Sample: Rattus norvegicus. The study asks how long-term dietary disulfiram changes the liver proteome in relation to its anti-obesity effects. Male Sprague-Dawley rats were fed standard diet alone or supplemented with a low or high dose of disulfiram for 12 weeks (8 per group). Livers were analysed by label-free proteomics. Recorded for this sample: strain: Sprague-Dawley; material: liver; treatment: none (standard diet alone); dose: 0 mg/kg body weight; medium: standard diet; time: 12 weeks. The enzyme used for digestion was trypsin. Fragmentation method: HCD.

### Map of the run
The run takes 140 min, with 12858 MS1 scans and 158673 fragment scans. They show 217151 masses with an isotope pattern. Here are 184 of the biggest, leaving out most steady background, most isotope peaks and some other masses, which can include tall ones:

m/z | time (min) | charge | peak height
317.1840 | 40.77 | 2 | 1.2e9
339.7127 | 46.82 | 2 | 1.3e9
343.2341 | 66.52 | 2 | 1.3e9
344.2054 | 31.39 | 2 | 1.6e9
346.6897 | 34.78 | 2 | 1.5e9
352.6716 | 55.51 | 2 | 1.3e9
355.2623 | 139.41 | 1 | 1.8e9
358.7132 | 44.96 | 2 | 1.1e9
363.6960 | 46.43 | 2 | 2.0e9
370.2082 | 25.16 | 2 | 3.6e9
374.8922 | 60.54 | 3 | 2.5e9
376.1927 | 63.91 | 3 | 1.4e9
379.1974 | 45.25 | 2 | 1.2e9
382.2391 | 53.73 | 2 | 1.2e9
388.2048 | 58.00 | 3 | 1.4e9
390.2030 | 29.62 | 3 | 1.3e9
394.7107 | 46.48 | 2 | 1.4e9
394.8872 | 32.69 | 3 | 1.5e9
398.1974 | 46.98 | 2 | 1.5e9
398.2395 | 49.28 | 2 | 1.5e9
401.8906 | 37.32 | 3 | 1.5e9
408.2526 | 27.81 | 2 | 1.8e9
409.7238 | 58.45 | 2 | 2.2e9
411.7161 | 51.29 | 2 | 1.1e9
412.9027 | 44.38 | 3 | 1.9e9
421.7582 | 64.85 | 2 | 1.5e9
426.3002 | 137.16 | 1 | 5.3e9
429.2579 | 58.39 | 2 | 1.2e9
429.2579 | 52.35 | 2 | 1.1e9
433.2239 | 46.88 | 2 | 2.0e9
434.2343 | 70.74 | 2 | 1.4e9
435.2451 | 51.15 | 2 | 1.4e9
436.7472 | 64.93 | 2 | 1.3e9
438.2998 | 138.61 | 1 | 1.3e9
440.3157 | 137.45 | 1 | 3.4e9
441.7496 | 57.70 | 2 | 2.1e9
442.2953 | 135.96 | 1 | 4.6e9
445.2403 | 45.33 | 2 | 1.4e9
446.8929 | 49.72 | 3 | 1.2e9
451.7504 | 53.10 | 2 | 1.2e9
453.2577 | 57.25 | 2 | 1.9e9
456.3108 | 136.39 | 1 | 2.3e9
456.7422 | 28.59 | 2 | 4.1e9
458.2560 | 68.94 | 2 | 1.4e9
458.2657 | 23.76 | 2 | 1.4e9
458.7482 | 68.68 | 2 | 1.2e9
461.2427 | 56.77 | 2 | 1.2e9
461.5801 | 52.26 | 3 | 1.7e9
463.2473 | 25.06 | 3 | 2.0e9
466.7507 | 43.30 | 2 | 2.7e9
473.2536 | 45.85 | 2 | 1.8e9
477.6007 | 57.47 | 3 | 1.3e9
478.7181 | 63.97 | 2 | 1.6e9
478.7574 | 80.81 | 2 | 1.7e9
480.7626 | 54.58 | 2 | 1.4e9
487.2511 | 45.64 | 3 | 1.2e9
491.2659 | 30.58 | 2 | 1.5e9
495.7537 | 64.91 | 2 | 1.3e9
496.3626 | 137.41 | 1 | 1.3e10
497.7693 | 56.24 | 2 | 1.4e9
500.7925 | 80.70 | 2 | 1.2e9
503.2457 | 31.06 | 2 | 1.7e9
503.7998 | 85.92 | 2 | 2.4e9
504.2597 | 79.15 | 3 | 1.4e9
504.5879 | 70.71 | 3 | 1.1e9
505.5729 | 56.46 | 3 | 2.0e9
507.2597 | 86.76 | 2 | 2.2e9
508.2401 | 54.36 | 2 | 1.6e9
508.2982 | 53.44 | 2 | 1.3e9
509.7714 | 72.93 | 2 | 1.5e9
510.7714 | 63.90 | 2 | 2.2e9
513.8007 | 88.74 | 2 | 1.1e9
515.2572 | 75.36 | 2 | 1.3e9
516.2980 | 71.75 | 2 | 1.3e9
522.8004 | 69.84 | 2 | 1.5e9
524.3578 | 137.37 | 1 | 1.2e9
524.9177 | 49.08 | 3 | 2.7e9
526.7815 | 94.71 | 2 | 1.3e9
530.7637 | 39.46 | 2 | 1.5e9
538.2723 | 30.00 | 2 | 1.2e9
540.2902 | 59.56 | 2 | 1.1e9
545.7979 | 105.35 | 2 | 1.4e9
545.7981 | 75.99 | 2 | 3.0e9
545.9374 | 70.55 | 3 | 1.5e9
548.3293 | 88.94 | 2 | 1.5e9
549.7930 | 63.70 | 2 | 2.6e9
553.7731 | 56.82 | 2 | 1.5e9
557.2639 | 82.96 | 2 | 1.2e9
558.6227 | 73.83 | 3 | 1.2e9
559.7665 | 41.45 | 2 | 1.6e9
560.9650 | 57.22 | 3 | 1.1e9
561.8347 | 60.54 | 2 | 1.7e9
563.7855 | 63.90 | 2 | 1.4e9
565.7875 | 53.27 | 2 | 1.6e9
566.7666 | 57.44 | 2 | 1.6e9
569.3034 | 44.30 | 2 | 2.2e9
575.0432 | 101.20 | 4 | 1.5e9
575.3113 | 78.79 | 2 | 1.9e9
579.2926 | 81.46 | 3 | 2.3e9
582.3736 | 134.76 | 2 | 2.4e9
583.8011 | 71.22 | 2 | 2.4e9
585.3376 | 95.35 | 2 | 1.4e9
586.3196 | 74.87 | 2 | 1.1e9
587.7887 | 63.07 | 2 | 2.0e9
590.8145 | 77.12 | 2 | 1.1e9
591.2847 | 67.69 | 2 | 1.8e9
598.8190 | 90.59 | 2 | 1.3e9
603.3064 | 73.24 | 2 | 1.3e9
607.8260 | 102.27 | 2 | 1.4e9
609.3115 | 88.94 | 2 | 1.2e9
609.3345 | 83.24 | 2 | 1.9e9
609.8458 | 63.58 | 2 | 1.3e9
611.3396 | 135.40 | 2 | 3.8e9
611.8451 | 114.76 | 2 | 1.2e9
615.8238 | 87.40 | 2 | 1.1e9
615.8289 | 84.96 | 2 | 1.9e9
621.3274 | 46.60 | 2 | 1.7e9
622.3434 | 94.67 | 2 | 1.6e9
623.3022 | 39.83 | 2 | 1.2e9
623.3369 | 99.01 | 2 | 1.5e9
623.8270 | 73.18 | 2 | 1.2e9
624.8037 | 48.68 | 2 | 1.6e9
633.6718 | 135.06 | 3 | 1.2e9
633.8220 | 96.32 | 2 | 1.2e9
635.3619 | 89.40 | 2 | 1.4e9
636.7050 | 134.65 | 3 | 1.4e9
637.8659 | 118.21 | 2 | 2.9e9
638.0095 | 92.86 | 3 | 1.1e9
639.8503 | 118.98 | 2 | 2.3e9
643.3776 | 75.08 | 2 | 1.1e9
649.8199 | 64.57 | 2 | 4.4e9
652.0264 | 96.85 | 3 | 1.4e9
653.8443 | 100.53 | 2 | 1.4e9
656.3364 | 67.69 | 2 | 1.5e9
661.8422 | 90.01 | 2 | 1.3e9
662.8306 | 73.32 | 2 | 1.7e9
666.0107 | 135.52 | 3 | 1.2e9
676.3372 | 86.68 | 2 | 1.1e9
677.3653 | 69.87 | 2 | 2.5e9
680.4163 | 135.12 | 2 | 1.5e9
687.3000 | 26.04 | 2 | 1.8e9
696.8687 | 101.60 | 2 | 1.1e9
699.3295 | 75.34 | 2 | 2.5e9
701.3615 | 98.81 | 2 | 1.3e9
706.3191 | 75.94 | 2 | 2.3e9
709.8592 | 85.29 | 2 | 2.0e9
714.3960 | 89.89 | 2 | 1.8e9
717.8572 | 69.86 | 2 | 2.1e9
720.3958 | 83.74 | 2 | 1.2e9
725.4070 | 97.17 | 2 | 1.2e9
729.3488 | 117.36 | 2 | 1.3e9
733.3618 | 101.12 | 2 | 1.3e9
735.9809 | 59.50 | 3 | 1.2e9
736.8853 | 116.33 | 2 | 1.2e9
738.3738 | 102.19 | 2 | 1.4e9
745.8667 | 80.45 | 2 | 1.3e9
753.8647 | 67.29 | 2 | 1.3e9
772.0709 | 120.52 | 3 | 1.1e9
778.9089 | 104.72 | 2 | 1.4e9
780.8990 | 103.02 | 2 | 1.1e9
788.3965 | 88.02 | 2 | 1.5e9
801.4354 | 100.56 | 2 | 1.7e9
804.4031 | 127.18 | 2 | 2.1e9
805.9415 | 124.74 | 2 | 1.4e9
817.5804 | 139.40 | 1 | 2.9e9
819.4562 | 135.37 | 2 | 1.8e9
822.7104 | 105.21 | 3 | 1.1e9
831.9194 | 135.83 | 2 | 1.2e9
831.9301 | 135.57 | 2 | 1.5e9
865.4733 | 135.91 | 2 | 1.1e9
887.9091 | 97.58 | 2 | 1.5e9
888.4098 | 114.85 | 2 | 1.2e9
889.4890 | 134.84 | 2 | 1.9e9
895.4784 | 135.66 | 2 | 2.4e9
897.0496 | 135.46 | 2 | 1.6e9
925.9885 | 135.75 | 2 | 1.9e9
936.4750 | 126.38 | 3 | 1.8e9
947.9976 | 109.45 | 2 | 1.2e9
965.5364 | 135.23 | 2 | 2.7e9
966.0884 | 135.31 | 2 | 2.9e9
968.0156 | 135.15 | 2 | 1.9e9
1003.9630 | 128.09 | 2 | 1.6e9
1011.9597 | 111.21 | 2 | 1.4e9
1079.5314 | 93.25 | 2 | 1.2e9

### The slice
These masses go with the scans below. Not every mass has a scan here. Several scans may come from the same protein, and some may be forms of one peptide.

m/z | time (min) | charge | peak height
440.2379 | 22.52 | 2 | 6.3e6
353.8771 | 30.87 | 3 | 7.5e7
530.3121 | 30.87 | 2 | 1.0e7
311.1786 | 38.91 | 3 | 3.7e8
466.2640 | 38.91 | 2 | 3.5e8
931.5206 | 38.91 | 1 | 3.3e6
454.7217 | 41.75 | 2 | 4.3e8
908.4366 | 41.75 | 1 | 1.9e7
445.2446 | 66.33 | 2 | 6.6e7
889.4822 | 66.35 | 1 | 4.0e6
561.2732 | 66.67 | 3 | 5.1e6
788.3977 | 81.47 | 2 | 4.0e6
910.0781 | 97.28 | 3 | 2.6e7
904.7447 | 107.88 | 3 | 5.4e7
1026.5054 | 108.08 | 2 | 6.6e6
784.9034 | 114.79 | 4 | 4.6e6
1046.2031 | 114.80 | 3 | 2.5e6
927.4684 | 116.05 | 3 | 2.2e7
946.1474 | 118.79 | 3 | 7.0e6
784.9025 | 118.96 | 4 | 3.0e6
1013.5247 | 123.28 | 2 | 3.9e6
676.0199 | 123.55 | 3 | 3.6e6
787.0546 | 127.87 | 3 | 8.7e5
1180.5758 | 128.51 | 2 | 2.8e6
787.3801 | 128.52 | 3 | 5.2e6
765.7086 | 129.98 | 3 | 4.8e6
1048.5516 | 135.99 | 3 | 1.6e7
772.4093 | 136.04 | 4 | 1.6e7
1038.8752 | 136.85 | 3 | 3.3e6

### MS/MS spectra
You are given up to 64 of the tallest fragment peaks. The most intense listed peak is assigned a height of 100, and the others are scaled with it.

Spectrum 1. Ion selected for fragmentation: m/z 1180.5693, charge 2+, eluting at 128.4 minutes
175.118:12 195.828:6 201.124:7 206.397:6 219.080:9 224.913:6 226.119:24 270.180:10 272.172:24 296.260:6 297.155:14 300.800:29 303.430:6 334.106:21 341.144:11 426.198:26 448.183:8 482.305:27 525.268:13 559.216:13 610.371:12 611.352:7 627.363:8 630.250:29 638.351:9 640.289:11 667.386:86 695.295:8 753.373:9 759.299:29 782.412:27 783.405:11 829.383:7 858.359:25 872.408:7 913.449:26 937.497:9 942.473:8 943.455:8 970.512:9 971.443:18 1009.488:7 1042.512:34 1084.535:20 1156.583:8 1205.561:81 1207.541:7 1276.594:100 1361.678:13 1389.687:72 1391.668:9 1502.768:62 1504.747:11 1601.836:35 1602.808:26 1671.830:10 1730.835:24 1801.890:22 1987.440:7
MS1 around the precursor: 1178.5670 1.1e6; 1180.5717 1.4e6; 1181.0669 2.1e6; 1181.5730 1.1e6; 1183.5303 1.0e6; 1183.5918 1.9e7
Match: AM(ox)DPQAEVLLAYEMN(deam)GQPLPR [0.99]
Ions assigned: 175.118 is y1; 219.080 is b2; 226.119 is internal PQ; 272.172 is y2; 297.155 is internal PQA; 334.106 is b3; 341.144 is internal DPQ; 426.198 is internal PQAE; 482.305 is y4; 525.268 is internal PQAEV; 559.216 is b5; 610.371 is y5; 630.250 is b6; 638.351 is internal PQAEVL; 667.386 is y6; 695.295 is b7-64; 759.299 is b7; 782.412 is y7; 858.359 is b8; 913.449 is y8; 943.455 is a9; 971.443 is b9; 1042.512 is y9; 1084.535 is b10; 1205.561 is y10; 1276.594 is y11; 1389.687 is y12; 1502.768 is y13; 1601.836 is y14; 1801.890 is y16

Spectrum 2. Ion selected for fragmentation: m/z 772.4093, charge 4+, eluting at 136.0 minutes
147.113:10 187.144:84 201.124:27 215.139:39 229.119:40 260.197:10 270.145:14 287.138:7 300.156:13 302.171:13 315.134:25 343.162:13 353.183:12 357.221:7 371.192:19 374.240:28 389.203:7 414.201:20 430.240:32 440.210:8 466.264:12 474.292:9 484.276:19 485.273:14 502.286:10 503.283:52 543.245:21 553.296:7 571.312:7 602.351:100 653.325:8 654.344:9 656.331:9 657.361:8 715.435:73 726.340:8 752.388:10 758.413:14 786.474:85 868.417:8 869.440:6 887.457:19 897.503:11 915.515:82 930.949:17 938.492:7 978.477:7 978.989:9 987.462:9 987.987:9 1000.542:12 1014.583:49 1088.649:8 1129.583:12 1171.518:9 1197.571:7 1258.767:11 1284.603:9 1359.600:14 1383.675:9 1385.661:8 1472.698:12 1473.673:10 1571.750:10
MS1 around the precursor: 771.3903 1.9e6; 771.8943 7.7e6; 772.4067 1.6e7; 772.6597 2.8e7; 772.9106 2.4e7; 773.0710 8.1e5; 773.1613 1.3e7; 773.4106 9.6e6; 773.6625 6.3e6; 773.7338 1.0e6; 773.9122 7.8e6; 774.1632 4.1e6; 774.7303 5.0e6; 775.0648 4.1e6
Match: TLSSLSTSTDAASVVHSTDLVVEAIVENLK [0.90]
Ions assigned: 147.113 is y1; 187.144 is a2; 201.124 is internal LS; 215.139 is b2; 229.119 is internal DL; 260.197 is y2; 300.156 is internal VEA; 302.171 is b3; 343.162 is internal VEN; 371.192 is b4-18; 374.240 is y3; 389.203 is b4; 474.292 is a5; 484.276 is b5-18; 485.273 is y4-18; 502.286 is b5; 503.283 is y4; 571.312 is b6-18; 602.351 is y5; 715.435 is y6; 786.474 is y7; 897.503 is y8-18; 915.515 is y8; 930.949 is b19^2; 978.477 is b20-18^2; 1014.583 is y9

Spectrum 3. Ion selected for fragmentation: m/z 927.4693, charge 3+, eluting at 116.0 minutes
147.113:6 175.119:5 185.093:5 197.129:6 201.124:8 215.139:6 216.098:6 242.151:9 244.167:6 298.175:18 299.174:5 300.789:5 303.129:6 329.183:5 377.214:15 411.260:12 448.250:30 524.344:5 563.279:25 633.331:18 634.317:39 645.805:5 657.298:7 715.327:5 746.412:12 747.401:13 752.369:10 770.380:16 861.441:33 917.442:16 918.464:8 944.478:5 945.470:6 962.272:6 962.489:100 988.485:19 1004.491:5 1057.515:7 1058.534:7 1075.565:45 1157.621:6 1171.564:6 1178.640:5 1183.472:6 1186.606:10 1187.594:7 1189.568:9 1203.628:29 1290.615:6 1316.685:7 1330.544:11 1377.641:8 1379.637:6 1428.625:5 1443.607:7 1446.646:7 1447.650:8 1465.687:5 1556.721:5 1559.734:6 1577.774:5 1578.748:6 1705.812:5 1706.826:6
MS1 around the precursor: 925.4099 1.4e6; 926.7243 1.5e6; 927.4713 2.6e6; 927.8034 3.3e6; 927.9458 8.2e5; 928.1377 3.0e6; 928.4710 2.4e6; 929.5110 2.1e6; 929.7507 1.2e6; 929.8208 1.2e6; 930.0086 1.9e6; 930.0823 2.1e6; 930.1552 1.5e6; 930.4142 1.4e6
Match: FAAEHTIFASNTSSLQITNIAN(deam)ATTR [0.98]
Ions assigned: 175.119 is y1; 197.129 is internal TI-18; 201.124 is internal SL; 215.139 is internal TI; 216.098 is internal NT; 242.151 is internal LQ; 303.129 is internal SNT; 329.183 is internal SLQ; 377.214 is y3; 448.250 is y4; 563.279 is y5; 634.317 is y6; 645.805 is b12^2; 657.298 is b6; 747.401 is y7; 752.369 is b7-18; 770.380 is b7; 861.441 is y8; 917.442 is b8; 944.478 is y9-18; 945.470 is y9-17; 962.489 is y9; 988.485 is b9; 1057.515 is b10-18; 1058.534 is y10-17; 1075.565 is y10; 1171.564 is b11-18; 1186.606 is y11-17; 1189.568 is b11; 1203.628 is y11; 1290.615 is b12; 1377.641 is b13; 1446.646 is b14-18; 1447.650 is b14-17; 1559.734 is b15-18; 1577.774 is b15; 1705.812 is b16; 1706.826 is b16+i

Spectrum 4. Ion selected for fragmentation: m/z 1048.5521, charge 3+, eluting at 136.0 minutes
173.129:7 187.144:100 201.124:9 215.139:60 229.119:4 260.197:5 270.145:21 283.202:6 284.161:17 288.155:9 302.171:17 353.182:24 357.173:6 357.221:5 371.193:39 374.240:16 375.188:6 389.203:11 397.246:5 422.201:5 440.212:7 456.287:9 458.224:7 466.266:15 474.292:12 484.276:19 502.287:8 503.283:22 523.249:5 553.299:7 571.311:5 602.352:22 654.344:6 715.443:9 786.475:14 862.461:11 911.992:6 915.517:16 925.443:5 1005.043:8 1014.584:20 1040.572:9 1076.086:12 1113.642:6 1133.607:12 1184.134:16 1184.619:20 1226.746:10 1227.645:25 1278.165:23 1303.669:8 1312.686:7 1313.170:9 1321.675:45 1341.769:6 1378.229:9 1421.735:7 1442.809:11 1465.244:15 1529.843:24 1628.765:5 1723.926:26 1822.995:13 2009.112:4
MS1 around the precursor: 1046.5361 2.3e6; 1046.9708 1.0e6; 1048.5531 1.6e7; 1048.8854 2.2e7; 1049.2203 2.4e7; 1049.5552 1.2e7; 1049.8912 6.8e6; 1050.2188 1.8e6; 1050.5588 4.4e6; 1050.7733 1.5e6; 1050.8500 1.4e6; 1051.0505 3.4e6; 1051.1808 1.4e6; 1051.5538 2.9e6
Against scan 2, the neutral mass is about 57.03 Da heavier. Shared peaks include that scan's y2, y3, y4, y5, y6, y7, y8 and y9.
Match: TLSSLSTSTDAASVVH(cam)STDLVVEAIVENLK [0.90]
Ions assigned: 173.129 is internal LS-28; 187.144 is a2; 201.124 is internal LS; 215.139 is b2; 229.119 is internal DL; 260.197 is y2; 270.145 is internal LSS-18; 284.161 is b3-18; 288.155 is internal LSS; 302.171 is b3; 371.193 is b4-18; 374.240 is y3; 375.188 is internal SSLS; 389.203 is b4; 474.292 is a5; 484.276 is b5-18; 502.287 is b5; 503.283 is y4; 571.311 is b6-18; 602.352 is y5; 715.443 is y6; 786.475 is y7; 862.461 is y15^2; 911.992 is y16^2; 915.517 is y8; 1005.043 is y18^2; 1014.584 is y9; 1040.572 is y19^2; 1076.086 is y20^2; 1113.642 is y10; 1133.607 is y21^2; 1184.134 is y22^2; 1226.746 is y11; 1227.645 is y23^2; 1278.165 is y24^2; 1312.686 is y25-18^2; 1313.170 is y25-17^2; 1321.675 is y25^2; 1341.769 is y12; 1378.229 is y26^2; 1421.735 is y27^2; 1442.809 is y13; 1465.244 is y28^2; 1529.843 is y14; 1723.926 is y15; 1822.995 is y16; 2009.112 is y18

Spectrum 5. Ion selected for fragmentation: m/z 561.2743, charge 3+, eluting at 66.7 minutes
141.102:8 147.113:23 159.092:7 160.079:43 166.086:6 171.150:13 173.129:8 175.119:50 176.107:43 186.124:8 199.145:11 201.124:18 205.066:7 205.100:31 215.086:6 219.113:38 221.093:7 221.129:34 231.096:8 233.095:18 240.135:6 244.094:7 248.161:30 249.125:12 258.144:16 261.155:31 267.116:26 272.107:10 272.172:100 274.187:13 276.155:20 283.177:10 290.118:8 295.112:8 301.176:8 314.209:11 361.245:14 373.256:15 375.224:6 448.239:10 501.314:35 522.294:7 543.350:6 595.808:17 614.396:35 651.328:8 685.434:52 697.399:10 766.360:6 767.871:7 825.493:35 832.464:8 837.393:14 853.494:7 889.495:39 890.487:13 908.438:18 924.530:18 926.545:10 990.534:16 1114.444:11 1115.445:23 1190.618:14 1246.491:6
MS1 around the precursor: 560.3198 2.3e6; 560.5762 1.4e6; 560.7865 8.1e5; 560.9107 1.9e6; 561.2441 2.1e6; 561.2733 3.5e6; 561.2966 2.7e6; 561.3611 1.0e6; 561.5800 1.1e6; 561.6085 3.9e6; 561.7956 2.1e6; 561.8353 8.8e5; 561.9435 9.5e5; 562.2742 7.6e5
Match: FTENPK(cam)AADEFVEK [0.75]
Ions assigned: 147.113 is y1; 221.129 is a2; 249.125 is b2; 258.144 is y2-18; 276.155 is y2; 375.224 is y3; 522.294 is y4; 595.808 is y10^2; 651.328 is y5; 766.360 is y6; 767.871 is y13^2; 837.393 is y7; 908.438 is y8; 1190.618 is y10

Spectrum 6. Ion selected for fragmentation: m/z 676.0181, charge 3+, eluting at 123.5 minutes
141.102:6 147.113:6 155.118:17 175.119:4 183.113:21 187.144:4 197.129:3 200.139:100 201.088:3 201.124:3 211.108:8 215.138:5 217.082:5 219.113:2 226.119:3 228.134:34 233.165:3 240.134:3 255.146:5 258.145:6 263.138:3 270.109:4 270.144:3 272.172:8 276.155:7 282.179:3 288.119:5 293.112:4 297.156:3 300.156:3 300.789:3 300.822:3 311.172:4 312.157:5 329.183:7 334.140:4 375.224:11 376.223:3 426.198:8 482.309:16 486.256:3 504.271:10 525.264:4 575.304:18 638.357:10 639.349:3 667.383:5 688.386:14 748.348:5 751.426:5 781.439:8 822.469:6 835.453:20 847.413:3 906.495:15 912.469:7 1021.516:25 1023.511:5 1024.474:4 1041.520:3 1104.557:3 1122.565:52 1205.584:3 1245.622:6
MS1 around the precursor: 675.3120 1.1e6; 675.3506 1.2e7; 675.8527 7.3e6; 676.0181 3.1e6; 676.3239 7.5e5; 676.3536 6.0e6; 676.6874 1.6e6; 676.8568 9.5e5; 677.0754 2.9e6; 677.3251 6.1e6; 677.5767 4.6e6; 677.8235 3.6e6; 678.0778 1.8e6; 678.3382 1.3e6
Compared with scan 1, the neutral mass is about 334.09 Da lighter. Shared peaks include scan 1's y1, y2, y4 and y6.
Match: PQAEVLLAYEMNGQPLPR [0.99]
Ions assigned: 175.119 is y1; 226.119 is b2; 255.146 is y2-17; 272.172 is y2; 297.156 is b3; 426.198 is b4; 482.309 is y4; 525.264 is b5; 638.357 is b6; 667.383 is y6; 751.426 is b7; 781.439 is y7; 822.469 is b8; 912.469 is y8; 1023.511 is y9-18; 1024.474 is y9-17; 1041.520 is y9; 1245.622 is b11

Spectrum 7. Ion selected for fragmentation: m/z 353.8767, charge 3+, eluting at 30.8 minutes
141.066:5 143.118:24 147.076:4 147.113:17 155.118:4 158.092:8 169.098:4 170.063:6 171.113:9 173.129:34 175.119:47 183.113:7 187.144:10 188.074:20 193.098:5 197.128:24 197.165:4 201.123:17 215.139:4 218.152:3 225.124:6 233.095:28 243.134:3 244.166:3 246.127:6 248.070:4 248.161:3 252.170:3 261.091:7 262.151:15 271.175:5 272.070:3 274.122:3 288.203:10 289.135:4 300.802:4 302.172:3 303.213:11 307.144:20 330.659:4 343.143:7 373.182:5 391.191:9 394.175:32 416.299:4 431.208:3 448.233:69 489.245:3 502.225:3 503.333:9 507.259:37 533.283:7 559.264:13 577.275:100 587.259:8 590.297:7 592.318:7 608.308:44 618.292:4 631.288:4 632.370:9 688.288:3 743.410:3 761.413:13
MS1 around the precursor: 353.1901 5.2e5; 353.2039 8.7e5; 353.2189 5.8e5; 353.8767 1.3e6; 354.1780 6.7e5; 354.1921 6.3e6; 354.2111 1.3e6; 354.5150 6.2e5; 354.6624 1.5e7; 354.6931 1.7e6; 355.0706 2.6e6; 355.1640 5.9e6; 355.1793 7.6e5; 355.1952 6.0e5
Match: KGIEESLKR [0.90]
Ions assigned: 158.092 is y1-17; 169.098 is b2-17; 175.119 is y1; 252.170 is y4^2; 303.213 is y2; 416.299 is y3; 503.333 is y4; 632.370 is y5; 743.410 is y6-18; 761.413 is y6

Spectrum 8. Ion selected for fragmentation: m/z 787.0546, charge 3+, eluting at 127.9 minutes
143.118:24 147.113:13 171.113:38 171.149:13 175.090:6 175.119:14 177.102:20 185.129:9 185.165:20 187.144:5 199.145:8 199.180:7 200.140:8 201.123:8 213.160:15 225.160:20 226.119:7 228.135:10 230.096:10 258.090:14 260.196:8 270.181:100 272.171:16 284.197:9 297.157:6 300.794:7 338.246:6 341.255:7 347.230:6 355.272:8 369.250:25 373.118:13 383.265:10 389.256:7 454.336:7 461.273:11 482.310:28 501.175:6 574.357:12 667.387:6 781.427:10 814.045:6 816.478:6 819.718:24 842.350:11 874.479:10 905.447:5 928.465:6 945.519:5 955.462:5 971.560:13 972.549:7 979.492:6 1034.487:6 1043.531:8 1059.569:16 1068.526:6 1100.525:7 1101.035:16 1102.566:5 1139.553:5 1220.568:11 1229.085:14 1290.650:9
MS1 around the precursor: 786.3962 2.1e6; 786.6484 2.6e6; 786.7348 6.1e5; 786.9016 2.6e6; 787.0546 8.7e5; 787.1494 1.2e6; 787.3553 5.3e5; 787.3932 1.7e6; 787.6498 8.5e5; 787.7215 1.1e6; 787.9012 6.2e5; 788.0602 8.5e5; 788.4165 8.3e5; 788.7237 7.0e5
Compared with scan 1, this peptide measures about 0.98 Da lighter. Recurring here: scan 1's y1, y2, y4 and y6. Moved by the same mass: that scan's y7 to 781.427.
Match: AMDPQAEVLLAYEM(ox)NGQPLPR [0.90]
Ions assigned: 175.090 is a2; 175.119 is y1; 272.171 is y2; 482.310 is y4; 667.387 is y6; 781.427 is y7; 928.465 is y8; 955.462 is b9; 1068.526 is b10; 1220.568 is y10

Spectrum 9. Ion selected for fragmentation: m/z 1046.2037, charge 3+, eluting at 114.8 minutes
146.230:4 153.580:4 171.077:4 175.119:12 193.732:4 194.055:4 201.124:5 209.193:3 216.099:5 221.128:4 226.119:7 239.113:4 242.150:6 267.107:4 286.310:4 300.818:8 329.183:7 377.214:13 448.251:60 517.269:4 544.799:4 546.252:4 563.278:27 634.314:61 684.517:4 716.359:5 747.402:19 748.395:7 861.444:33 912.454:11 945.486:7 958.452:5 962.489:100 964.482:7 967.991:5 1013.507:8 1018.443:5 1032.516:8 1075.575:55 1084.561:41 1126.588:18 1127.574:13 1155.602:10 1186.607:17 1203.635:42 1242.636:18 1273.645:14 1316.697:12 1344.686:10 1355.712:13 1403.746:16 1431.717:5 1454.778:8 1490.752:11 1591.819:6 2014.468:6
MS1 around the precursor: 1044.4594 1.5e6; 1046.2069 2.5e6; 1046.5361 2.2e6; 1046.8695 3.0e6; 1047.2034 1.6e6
Relative to scan 3, the neutral mass is about 356.20 Da heavier. Recurring here: that scan's y4, y5, y6, y7, y8, y9, y10 and y11. Shifted by that mass: scan 3's b6 to 1013.507 (b9 here), b7 to 1126.588 (b10 here), b8 to 1273.645 (b11 here), b9 to 1344.686 (b12 here).
Match: LDKFAAEHTIFASNTSSLQITNIAN(deam)ATTR [0.99]
Ions assigned: 175.119 is y1; 201.124 is a2; 216.099 is internal NT; 239.113 is internal HT; 242.150 is internal LQ; 267.107 is internal EH; 329.183 is internal SLQ; 377.214 is y3; 448.251 is y4; 546.252 is y5-17; 563.278 is y5; 634.314 is y6; 716.359 is b13^2; 747.402 is y7; 861.444 is y8; 912.454 is b8; 962.489 is y9; 1013.507 is b9; 1075.575 is y10; 1126.588 is b10; 1186.607 is y11-17; 1203.635 is y11; 1273.645 is b11; 1316.697 is y12; 1344.686 is b12; 1403.746 is y13; 1431.717 is b13; 1490.752 is y14; 1591.819 is y15

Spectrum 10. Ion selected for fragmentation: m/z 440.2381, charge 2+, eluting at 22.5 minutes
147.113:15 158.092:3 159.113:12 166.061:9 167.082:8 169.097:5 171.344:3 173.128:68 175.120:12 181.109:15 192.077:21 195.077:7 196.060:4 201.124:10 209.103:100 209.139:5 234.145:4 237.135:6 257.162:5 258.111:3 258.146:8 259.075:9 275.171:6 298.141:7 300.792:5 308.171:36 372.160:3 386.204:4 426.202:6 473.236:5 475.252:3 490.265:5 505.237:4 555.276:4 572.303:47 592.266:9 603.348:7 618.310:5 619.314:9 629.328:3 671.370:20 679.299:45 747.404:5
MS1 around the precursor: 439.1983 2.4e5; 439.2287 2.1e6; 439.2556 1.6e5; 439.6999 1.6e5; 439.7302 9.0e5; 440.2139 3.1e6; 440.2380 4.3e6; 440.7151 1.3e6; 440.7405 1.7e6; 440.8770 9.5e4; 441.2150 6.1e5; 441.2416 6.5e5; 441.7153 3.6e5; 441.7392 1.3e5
Match: AHVPAEQK [0.99]
Ions assigned: 147.113 is y1; 169.097 is internal PA; 181.109 is a2; 209.103 is b2; 209.139 is internal HV-28; 237.135 is internal HV; 257.162 is y2-18; 258.111 is internal EQ; 258.146 is y2-17; 275.171 is y2; 298.141 is internal PAE; 308.171 is b3; 386.204 is y3-18; 475.252 is y4; 555.276 is y5-17; 572.303 is y5; 671.370 is y6

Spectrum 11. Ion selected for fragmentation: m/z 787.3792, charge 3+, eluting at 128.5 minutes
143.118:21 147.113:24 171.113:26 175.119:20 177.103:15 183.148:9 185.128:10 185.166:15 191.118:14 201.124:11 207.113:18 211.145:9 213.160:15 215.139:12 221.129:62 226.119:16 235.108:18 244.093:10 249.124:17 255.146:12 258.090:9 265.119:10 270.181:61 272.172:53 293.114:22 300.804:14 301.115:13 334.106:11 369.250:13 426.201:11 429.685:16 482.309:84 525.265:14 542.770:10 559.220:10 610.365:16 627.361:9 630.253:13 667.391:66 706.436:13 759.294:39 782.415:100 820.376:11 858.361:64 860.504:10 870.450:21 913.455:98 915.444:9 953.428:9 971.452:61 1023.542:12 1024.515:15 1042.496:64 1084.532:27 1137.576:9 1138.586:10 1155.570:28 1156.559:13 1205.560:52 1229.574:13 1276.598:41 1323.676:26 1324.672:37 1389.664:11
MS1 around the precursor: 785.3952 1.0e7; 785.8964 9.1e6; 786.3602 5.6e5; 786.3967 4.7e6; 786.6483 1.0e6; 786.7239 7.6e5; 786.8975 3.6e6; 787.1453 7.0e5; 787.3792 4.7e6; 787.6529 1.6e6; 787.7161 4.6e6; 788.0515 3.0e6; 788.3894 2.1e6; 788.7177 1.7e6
The same neutral mass as scan 1, at another charge and at about the same time. Recurring here: scan 1's y4, y5, y6, y7, y8, y9, y10 and y11.
Match: AM(ox)DPQAEVLLAYEMN(deam)GQPLPR [0.99]
Ions assigned: 175.119 is y1; 183.148 is internal PL-28; 185.128 is internal LA; 185.166 is internal VL-28; 207.113 is internal AY-28; 211.145 is internal PL; 213.160 is internal VL; 226.119 is internal PQ; 235.108 is internal AY; 255.146 is y2-17; 265.119 is internal YE-28; 272.172 is y2; 293.114 is internal YE; 301.115 is internal N(deam)GQ; 334.106 is b3; 426.201 is internal PQAE; 482.309 is y4; 525.265 is internal PQAEV; 559.220 is b5; 610.365 is y5; 630.253 is b6; 667.391 is y6; 759.294 is b7; 782.415 is y7; 858.361 is b8; 913.455 is y8; 971.452 is b9; 1042.496 is y9; 1084.532 is b10; 1155.570 is b11; 1205.560 is y10; 1276.598 is y11

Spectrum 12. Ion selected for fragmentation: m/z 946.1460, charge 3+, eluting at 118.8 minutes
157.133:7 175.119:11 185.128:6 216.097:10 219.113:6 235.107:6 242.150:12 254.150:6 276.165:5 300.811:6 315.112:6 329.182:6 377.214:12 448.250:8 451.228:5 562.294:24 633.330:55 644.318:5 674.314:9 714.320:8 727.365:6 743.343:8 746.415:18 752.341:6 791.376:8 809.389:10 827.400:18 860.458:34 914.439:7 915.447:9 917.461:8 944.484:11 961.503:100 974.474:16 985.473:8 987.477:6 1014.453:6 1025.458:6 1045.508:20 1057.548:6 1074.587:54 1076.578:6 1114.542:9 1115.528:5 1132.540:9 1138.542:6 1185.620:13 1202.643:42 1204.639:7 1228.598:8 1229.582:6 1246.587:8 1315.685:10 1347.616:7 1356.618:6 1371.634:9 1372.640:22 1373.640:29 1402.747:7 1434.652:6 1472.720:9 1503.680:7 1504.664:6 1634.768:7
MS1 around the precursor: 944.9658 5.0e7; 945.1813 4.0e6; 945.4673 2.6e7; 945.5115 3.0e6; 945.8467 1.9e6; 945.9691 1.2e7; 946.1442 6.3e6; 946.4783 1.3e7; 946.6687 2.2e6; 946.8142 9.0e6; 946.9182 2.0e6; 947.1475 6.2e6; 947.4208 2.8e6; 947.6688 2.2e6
Against scan 3, the neutral mass is about 56.03 Da heavier. Recurring here: scan 3's y1, y3 and y4.
Match: FAAEH(cam)TIFASNTSSLQITNIANATTR [0.65]; alternatively FAAE(cam)HTIFASNTSSLQITNIANATTR [0.05]
The peaks do not settle the modification site.
Ions assigned (first sequence): 157.133 is internal IA-28; 175.119 is y1; 185.128 is internal IA; 216.097 is internal NT; 219.113 is b2; 242.150 is internal LQ; 276.165 is y2; 329.182 is internal SLQ; 377.214 is y3; 448.250 is y4; 562.294 is y5; 633.330 is y6; 674.314 is b12^2; 714.320 is b6; 746.415 is y7; 752.341 is b14-18^2; 809.389 is b7-18; 827.400 is b7; 860.458 is y8; 944.484 is y9-17; 961.503 is y9; 974.474 is b8; 1045.508 is b9; 1057.548 is y10-17; 1074.587 is y10; 1114.542 is b10-18; 1132.540 is b10; 1185.620 is y11-17; 1202.643 is y11; 1246.587 is b11; 1347.616 is b12; 1402.747 is y13; 1434.652 is b13; 1503.680 is b14-18; 1504.664 is b14-17; 1634.768 is b15

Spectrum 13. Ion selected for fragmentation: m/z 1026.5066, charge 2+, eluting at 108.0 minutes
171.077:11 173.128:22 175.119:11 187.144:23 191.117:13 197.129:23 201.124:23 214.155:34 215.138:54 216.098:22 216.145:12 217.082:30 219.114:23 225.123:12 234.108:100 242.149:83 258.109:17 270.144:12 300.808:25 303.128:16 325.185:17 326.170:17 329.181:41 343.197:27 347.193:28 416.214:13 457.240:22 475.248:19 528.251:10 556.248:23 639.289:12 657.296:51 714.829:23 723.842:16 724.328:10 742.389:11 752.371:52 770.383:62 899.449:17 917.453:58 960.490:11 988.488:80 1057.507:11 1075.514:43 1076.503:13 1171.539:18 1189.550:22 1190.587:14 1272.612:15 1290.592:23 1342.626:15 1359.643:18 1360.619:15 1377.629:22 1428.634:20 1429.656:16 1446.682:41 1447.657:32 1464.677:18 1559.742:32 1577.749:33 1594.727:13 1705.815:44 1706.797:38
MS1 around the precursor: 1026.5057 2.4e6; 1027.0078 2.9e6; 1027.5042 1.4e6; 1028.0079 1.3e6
Compared with scan 3, the neutral mass is about 728.39 Da lighter. Shared peaks include scan 3's b7, b8, b9, b11, b12, b13, b15 and b16. Shifted by that mass: that scan's y9 to 234.108 (y2 here), y11 to 475.248 (y4 here).
Match: FAAEHTIFASNTSSLQITN [0.99]
Ions assigned: 173.128 is internal SL-28; 187.144 is internal TI-28; 191.117 is a2; 197.129 is internal TI-18; 201.124 is internal SL; 214.155 is internal LQ-28; 215.138 is internal TI; 216.098 is y2-18; 216.145 is internal TI+i; 217.082 is y2-17; 219.114 is b2; 234.108 is y2; 242.149 is internal LQ; 303.128 is internal SNT; 325.185 is internal QIT-18; 329.181 is y3-18; 343.197 is internal QIT; 347.193 is y3; 416.214 is internal SSLQ; 457.240 is y4-18; 475.248 is y4; 556.248 is b5; 639.289 is b6-18; 657.296 is b6; 723.842 is b14-18^2; 724.328 is b14-17^2; 742.389 is a7; 752.371 is b7-18; 770.383 is b7; 899.449 is b8-18; 917.453 is b8; 960.490 is b18^2; 988.488 is b9; 1057.507 is b10-18; 1075.514 is b10; 1171.539 is b11-18; 1189.550 is b11; 1272.612 is b12-18; 1290.592 is b12; 1359.643 is b13-18; 1360.619 is b13-17; 1377.629 is b13; 1446.682 is b14-18; 1447.657 is b14-17; 1464.677 is b14; 1559.742 is b15-18; 1577.749 is b15; 1705.815 is b16

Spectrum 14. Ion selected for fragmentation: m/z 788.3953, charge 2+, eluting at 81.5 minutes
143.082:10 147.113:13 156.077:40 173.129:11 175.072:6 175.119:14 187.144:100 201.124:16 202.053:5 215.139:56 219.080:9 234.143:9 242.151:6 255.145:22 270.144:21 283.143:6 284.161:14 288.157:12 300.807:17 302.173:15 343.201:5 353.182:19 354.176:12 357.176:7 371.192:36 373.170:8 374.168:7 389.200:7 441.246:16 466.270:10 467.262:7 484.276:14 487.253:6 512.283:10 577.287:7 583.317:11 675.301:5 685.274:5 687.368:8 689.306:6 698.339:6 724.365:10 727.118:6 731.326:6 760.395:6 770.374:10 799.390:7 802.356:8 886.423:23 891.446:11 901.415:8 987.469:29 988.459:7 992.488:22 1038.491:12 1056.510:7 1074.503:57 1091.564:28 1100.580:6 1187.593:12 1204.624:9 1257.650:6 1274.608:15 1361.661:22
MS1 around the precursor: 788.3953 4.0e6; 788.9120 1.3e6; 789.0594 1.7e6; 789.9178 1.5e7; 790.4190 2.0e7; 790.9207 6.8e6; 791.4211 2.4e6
Against scan 2, the neutral mass is about 1510.83 Da lighter. Recurring here: scan 2's b2, b3 and b4.
Match: TLSSLSTSTDAASVVH [0.99]
Ions assigned: 143.082 is internal AA; 156.077 is y1; 173.129 is internal LS-28; 175.072 is internal SS; 187.144 is a2; 201.124 is internal LS; 215.139 is b2; 255.145 is y2; 270.144 is internal LSS-18; 284.161 is b3-18; 288.157 is internal LSS; 302.173 is b3; 371.192 is b4-18; 389.200 is b4; 441.246 is y4; 484.276 is b5-18; 512.283 is y5; 583.317 is y6; 698.339 is y7; 799.390 is y8; 886.423 is y9; 987.469 is y10; 1056.510 is y11-18; 1074.503 is y11; 1187.593 is y12; 1274.608 is y13; 1361.661 is y14

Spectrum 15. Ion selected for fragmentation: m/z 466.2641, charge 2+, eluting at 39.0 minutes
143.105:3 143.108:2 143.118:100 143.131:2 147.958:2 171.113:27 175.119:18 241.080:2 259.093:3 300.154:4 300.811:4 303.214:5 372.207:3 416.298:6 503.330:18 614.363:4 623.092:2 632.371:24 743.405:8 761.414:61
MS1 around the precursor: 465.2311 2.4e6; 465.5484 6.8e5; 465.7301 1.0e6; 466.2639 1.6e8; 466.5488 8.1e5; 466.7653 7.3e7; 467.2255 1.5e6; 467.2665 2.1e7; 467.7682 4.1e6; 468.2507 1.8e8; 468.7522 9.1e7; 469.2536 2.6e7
Relative to scan 7, this peptide measures about 128.09 Da lighter. Shared peaks include that scan's y1, y2, y3, y4, y5 and y6.
Match: GIEESLKR [0.99]
Ions assigned: 143.118 is a2; 171.113 is b2; 175.119 is y1; 241.080 is internal EE-18; 259.093 is internal EE; 300.154 is b3; 303.214 is y2; 372.207 is y6-18^2; 416.298 is y3; 503.330 is y4; 614.363 is y5-18; 632.371 is y5; 743.405 is y6-18; 761.414 is y6

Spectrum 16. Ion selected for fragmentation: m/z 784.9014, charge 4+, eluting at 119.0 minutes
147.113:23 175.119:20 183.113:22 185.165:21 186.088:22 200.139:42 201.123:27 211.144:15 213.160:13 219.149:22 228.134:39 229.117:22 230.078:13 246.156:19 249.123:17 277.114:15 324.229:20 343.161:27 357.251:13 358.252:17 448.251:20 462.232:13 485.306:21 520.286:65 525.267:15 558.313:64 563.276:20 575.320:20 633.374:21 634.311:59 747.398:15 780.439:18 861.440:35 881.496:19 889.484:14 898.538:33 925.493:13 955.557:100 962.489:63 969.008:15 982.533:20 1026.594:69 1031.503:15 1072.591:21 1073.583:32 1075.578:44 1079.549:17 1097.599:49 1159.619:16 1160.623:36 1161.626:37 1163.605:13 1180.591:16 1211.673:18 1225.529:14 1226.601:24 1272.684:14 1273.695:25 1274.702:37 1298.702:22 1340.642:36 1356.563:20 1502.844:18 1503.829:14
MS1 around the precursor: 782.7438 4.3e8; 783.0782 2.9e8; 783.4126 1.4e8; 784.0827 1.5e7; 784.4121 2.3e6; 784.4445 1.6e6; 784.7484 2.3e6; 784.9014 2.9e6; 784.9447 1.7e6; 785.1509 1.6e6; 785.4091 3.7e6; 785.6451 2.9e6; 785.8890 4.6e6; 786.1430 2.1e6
The same neutral mass as scan 9, at another charge, but 4 min later. Shared peaks include that scan's y1, y4, y5, y6, y7, y8, y9 and y10.
Match: LDKFAAEHTIFASNTSSLQITNIAN(deam)ATTR [0.90]
Ions assigned: 175.119 is y1; 201.123 is a2; 229.117 is b2; 448.251 is y4; 462.232 is internal DKFA; 563.276 is y5; 575.320 is b5; 634.311 is y6; 747.398 is y7; 861.440 is y8; 962.489 is y9; 1031.503 is b19^2; 1075.578 is y10; 1079.549 is b20-17^2; 1298.702 is y12-18

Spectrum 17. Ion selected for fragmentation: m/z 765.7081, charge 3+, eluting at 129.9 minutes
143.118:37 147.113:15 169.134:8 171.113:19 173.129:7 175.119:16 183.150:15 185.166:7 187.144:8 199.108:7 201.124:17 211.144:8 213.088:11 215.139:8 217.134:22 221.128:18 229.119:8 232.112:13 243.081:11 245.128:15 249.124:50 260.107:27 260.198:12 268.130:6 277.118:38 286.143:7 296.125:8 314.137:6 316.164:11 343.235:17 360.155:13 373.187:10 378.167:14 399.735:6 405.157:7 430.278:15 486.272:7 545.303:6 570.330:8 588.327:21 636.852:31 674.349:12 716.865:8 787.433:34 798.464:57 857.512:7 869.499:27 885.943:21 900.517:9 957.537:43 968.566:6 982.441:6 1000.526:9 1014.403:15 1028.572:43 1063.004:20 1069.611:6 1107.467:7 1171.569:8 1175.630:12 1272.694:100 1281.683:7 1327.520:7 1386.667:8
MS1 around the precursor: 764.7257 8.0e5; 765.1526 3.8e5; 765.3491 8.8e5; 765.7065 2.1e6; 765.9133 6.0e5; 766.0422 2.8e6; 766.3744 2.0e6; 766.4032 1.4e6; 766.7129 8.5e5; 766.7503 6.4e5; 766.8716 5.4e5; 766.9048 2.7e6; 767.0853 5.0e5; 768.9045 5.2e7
Match: AVDDSYNVQPDTVAPIWNLR with a sodium ion in place of a proton (+21.982 Da); the site is not settled [0.40]
Ions assigned: 143.118 is a2; 171.113 is b2; 175.119 is y1; 268.130 is b3-18; 286.143 is b3; 296.125 is internal PDT-18; 314.137 is internal PDT; 399.735 is y6^2; 588.327 is y4; 798.464 is y6; 869.499 is y7; 968.566 is y8; 1014.403 is b9; 1063.004 is y18^2; 1069.611 is y9; 1281.683 is y11

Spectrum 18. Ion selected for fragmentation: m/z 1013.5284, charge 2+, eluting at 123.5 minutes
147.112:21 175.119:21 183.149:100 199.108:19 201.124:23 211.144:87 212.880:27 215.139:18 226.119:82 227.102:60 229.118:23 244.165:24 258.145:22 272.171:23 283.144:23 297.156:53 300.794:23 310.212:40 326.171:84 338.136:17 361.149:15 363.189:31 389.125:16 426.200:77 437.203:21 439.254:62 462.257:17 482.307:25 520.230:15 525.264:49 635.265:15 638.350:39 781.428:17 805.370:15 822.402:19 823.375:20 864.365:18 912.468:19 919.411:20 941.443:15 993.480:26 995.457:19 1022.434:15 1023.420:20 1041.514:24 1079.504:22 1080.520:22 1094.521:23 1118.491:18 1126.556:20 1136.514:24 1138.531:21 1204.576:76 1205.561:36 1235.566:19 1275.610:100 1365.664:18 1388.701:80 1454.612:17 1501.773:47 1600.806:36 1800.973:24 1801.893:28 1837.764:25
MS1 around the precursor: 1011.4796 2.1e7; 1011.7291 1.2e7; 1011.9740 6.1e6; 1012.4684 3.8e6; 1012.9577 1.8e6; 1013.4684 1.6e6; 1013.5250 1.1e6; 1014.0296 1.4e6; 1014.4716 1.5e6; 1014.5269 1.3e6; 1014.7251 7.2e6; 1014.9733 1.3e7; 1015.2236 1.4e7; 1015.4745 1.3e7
The same neutral mass as scan 6, at another charge and at about the same time. Shared peaks include scan 6's b5, b6, y1, y2, y4, y7, y8 and y9.
Match: PQAEVLLAYEMNGQPLPR [0.99]
Ions assigned: 175.119 is y1; 226.119 is b2; 272.171 is y2; 297.156 is b3; 426.200 is b4; 482.307 is y4; 525.264 is b5; 638.350 is b6; 781.428 is y7; 912.468 is y8; 1041.514 is y9; 1204.576 is y10; 1275.610 is y11; 1388.701 is y12; 1501.773 is y13

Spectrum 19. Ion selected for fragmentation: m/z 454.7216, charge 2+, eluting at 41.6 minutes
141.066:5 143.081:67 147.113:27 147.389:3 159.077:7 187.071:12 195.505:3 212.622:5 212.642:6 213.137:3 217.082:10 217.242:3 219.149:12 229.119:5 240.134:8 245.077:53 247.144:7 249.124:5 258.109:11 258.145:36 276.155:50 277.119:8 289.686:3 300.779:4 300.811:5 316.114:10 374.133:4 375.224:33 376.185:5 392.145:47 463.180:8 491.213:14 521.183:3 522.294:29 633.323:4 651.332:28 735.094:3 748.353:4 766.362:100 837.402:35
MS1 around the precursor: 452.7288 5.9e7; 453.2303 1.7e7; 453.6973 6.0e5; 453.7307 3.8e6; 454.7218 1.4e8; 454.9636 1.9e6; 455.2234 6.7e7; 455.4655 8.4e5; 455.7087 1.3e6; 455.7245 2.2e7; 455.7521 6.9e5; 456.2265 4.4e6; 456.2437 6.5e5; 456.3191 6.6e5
Match: AADEFVEK [0.99]
Ions assigned: 143.081 is b2; 147.113 is y1; 159.077 is internal AD-28; 187.071 is internal AD; 217.082 is internal DE-28; 219.149 is internal FV-28; 229.119 is internal VE; 245.077 is internal DE; 247.144 is internal FV; 249.124 is internal EF-28; 258.109 is b3; 258.145 is y2-18; 276.155 is y2; 277.119 is internal EF; 316.114 is internal ADE; 374.133 is internal DEF-18; 375.224 is y3; 376.185 is internal EFV; 392.145 is internal DEF; 463.180 is internal ADEF; 491.213 is internal DEFV; 522.294 is y4; 633.323 is y5-18; 651.332 is y5; 748.353 is y6-18; 766.362 is y6; 837.402 is y7

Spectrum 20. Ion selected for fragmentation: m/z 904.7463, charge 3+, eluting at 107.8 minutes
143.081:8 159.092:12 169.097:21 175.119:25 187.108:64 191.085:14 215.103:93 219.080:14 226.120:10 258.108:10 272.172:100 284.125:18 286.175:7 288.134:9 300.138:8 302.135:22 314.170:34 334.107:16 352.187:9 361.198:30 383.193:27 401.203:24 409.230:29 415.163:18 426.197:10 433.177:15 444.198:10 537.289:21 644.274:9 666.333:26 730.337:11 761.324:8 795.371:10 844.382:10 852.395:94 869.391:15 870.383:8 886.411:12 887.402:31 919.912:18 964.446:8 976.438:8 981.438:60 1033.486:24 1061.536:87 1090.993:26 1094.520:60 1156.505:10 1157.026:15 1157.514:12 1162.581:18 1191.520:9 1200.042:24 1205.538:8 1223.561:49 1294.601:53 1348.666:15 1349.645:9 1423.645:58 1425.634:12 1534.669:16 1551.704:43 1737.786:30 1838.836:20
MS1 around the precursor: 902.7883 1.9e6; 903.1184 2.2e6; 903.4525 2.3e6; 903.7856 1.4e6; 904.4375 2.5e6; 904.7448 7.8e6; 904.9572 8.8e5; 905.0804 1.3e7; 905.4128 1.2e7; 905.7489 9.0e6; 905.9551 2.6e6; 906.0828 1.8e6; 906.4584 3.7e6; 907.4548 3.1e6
Match: VDVSMDGGLTWQEAELEGEEQHPR [0.99]
Ions assigned: 159.092 is W immonium; 175.119 is y1; 187.108 is a2; 191.085 is internal SM-28; 215.103 is b2; 219.080 is internal SM; 258.108 is internal QE; 272.172 is y2; 284.125 is internal DVS-18; 286.175 is a3; 288.134 is internal TW; 302.135 is internal DVS; 314.170 is b3; 334.107 is internal SMD; 383.193 is b4-18; 401.203 is b4; 409.230 is y3; 433.177 is internal DVSM; 537.289 is y4; 666.333 is y5; 761.324 is b8; 795.371 is y6; 852.395 is y7; 869.391 is y14^2; 919.912 is y15^2; 981.438 is y8; 1033.486 is y18^2; 1090.993 is y19^2; 1094.520 is y9; 1156.505 is y20^2; 1191.520 is y21-17^2; 1200.042 is y21^2; 1223.561 is y10; 1294.601 is y11; 1423.645 is y12; 1534.669 is y13-17; 1551.704 is y13; 1737.786 is y14; 1838.836 is y15

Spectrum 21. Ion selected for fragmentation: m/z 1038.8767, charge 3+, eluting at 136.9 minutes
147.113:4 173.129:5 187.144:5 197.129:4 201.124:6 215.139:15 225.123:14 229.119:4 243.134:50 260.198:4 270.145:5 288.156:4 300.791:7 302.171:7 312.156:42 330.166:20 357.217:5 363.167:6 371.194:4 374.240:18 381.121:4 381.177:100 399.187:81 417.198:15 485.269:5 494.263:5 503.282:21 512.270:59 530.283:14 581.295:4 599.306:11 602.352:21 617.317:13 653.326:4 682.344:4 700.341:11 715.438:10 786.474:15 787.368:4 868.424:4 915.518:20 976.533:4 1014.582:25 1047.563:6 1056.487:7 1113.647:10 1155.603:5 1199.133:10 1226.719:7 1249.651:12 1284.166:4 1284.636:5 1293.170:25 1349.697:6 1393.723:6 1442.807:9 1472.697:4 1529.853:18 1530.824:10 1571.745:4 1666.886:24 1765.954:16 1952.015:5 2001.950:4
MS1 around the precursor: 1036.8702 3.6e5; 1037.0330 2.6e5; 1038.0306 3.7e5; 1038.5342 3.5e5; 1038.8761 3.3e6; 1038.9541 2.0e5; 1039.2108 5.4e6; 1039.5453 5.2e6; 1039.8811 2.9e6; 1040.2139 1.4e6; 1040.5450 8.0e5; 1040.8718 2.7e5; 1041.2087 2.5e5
Against scan 2, the neutral mass is about 28.00 Da heavier. The peaks in common include that scan's y2, y3, y4, y5, y6, y7, y8 and y9. Moved by the same mass: scan 2's b2 to 243.134, b3 to 330.166, b4 to 417.198, b5 to 530.283.
Match: (fo)-TLSSLSTSTDAASVVHSTDLVVEAIVENLK [0.85]
Ions assigned: 147.113 is y1; 173.129 is internal LS-28; 201.124 is internal LS; 215.139 is a2; 225.123 is b2-18; 229.119 is internal DL; 243.134 is b2; 260.198 is y2; 270.145 is internal LSS-18; 288.156 is internal LSS; 302.171 is a3; 312.156 is b3-18; 330.166 is b3; 357.217 is y3-17; 374.240 is y3; 399.187 is b4-18; 417.198 is b4; 485.269 is y4-18; 503.282 is y4; 512.270 is b5-18; 530.283 is b5; 599.306 is b6-18; 602.352 is y5; 617.317 is b6; 700.341 is b7-18; 715.438 is y6; 786.474 is y7; 787.368 is b8-18; 915.518 is y8; 976.533 is y18^2; 1014.582 is y9; 1047.563 is y20^2; 1113.647 is y10; 1155.603 is y22^2; 1199.133 is y23^2; 1226.719 is y11; 1249.651 is y24^2; 1284.166 is y25-18^2; 1284.636 is y25-17^2; 1293.170 is y25^2; 1349.697 is y26^2; 1442.807 is y13; 1529.853 is y14; 1666.886 is y15; 1765.954 is y16; 2001.950 is b20

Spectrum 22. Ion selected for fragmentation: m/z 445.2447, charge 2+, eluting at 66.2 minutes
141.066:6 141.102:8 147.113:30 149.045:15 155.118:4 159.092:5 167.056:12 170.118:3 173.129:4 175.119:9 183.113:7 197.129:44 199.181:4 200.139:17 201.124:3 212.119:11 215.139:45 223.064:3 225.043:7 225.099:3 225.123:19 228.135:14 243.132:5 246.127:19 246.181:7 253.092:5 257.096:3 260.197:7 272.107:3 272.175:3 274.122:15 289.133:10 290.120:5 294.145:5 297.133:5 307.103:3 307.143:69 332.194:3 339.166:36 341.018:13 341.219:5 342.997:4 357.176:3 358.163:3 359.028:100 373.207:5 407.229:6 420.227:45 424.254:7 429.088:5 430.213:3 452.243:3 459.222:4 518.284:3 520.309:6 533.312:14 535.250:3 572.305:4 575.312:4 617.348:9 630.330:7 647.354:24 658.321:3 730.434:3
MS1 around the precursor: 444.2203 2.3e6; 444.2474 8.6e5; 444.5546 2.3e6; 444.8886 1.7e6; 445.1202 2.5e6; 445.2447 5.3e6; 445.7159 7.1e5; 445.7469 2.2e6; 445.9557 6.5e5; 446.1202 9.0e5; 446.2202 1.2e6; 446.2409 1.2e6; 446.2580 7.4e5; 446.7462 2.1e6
Match: ELNIIC(cam)K [0.99]
Ions assigned: 147.113 is y1; 215.139 is a2; 225.123 is b2-18; 243.132 is b2; 289.133 is y2-18; 290.120 is y2-17; 307.143 is y2; 339.166 is b3-18; 341.219 is internal LNI; 357.176 is b3; 420.227 is y3; 533.312 is y4; 630.330 is y5-17; 647.354 is y5

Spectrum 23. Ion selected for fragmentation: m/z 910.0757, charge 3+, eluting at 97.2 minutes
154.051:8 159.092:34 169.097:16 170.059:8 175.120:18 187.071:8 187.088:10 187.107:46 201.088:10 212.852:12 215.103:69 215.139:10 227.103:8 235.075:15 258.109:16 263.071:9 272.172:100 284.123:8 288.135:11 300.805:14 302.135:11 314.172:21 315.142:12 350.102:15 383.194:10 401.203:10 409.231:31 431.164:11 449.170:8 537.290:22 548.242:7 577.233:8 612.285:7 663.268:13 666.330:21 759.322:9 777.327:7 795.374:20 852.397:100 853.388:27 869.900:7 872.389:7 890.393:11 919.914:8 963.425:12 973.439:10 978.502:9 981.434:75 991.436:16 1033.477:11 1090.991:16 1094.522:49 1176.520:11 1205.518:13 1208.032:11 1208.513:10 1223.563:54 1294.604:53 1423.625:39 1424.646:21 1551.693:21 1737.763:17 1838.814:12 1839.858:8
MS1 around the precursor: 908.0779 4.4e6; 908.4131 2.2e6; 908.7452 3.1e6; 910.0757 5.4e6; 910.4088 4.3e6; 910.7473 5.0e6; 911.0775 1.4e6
Relative to scan 20, the neutral mass is about 15.99 Da heavier. Recurring here: that scan's y11, y12, y13, y14, y15, y15^2, y18^2 and y19^2. Moved by the same mass, divided by the ion's charge: scan 20's y21^2 to 1208.032.
Match: VDVSM(ox)DGGLTWQEAELEGEEQHPR [0.99]
Ions assigned: 159.092 is W immonium; 175.120 is y1; 187.071 is internal EG; 187.107 is a2; 201.088 is internal EA; 215.103 is b2; 215.139 is internal LT; 235.075 is internal SM(ox); 258.109 is internal QE; 263.071 is internal M(ox)D; 272.172 is y2; 284.123 is internal DVS-18; 288.135 is internal TW; 302.135 is internal DVS; 314.172 is b3; 315.142 is internal WQ; 350.102 is internal SM(ox)D; 383.194 is b4-18; 401.203 is b4; 409.231 is y3; 449.170 is internal DVSM(ox); 537.290 is y4; 548.242 is b5; 612.285 is y10^2; 663.268 is b6; 666.330 is y5; 795.374 is y6; 852.397 is y7; 872.389 is b9-18; 890.393 is b9; 919.914 is y15^2; 963.425 is y8-18; 973.439 is b10-18; 981.434 is y8; 991.436 is b10; 1033.477 is y18^2; 1090.991 is y19^2; 1094.522 is y9; 1208.032 is y21^2; 1223.563 is y10; 1294.604 is y11; 1423.625 is y12; 1551.693 is y13; 1737.763 is y14; 1838.814 is y15

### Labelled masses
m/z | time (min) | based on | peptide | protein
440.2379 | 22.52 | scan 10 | AHVPAEQK | Suox
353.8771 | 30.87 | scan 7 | KGIEESLKR | Hadh
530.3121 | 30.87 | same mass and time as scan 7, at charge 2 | KGIEESLKR | Hadh
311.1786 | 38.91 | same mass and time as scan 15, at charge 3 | GIEESLKR | Hadh
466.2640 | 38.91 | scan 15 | GIEESLKR | Hadh
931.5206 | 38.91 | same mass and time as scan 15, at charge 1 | GIEESLKR | Hadh
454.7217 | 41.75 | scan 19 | AADEFVEK | Hadh
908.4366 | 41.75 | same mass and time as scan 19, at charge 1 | AADEFVEK | Hadh
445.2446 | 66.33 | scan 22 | ELNIIC(cam)K | Suox
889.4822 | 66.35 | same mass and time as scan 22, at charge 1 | ELNIIC(cam)K | Suox
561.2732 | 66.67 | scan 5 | FTENPK(cam)AADEFVEK (uncertain) | Hadh, if the peptide is right
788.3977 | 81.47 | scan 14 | TLSSLSTSTDAASVVH | Hadh
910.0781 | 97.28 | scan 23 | VDVSM(ox)DGGLTWQEAELEGEEQHPR | Suox
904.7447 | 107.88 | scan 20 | VDVSMDGGLTWQEAELEGEEQHPR | Suox
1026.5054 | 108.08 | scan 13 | FAAEHTIFASNTSSLQITN | Hadh
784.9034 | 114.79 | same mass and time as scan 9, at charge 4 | LDKFAAEHTIFASNTSSLQITNIAN(deam)ATTR | Hadh
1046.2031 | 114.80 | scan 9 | LDKFAAEHTIFASNTSSLQITNIAN(deam)ATTR | Hadh
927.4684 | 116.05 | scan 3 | FAAEHTIFASNTSSLQITNIAN(deam)ATTR | Hadh
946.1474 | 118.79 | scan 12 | FAAEH(cam)TIFASNTSSLQITNIANATTR (uncertain) | Hadh, if the peptide is right
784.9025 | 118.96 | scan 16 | LDKFAAEHTIFASNTSSLQITNIAN(deam)ATTR | Hadh
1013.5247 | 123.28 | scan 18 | PQAEVLLAYEMNGQPLPR | Suox
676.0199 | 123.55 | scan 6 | PQAEVLLAYEMNGQPLPR | Suox
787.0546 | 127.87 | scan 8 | AMDPQAEVLLAYEM(ox)NGQPLPR | Suox
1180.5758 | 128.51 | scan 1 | AM(ox)DPQAEVLLAYEMN(deam)GQPLPR | Suox
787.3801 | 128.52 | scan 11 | AM(ox)DPQAEVLLAYEMN(deam)GQPLPR | Suox
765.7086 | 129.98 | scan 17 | AVDDSYNVQPDTVAPIWNLR plus a sodium ion in place of a proton (+21.982 Da), site not determined (only a guess) | Suox, if the peptide is right
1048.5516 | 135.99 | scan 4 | TLSSLSTSTDAASVVH(cam)STDLVVEAIVENLK | Hadh
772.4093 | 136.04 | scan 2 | TLSSLSTSTDAASVVHSTDLVVEAIVENLK | Hadh
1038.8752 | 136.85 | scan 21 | (fo)-TLSSLSTSTDAASVVHSTDLVVEAIVENLK | Hadh

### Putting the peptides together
- Scans 1, 6, 8, 10, 11, 18, 20, 22 and 23: 5 peptides of Sulfite oxidase, mitochondrial (Suox, Q07116). These scans cover residues 340-360, 461-484 and 496-510 of its 546 residues. Scan 17 may belong here too.
- Scans 2, 3, 4, 7, 9, 13, 14, 15, 16, 19 and 21: 8 peptides of Hydroxyacyl-coenzyme A dehydrogenase, mitochondrial (Hadh, Q9WVK7). These scans cover residues 68-76, 88-125 and 134-162 of its 314 residues. Scans 5 and 12 may belong here too.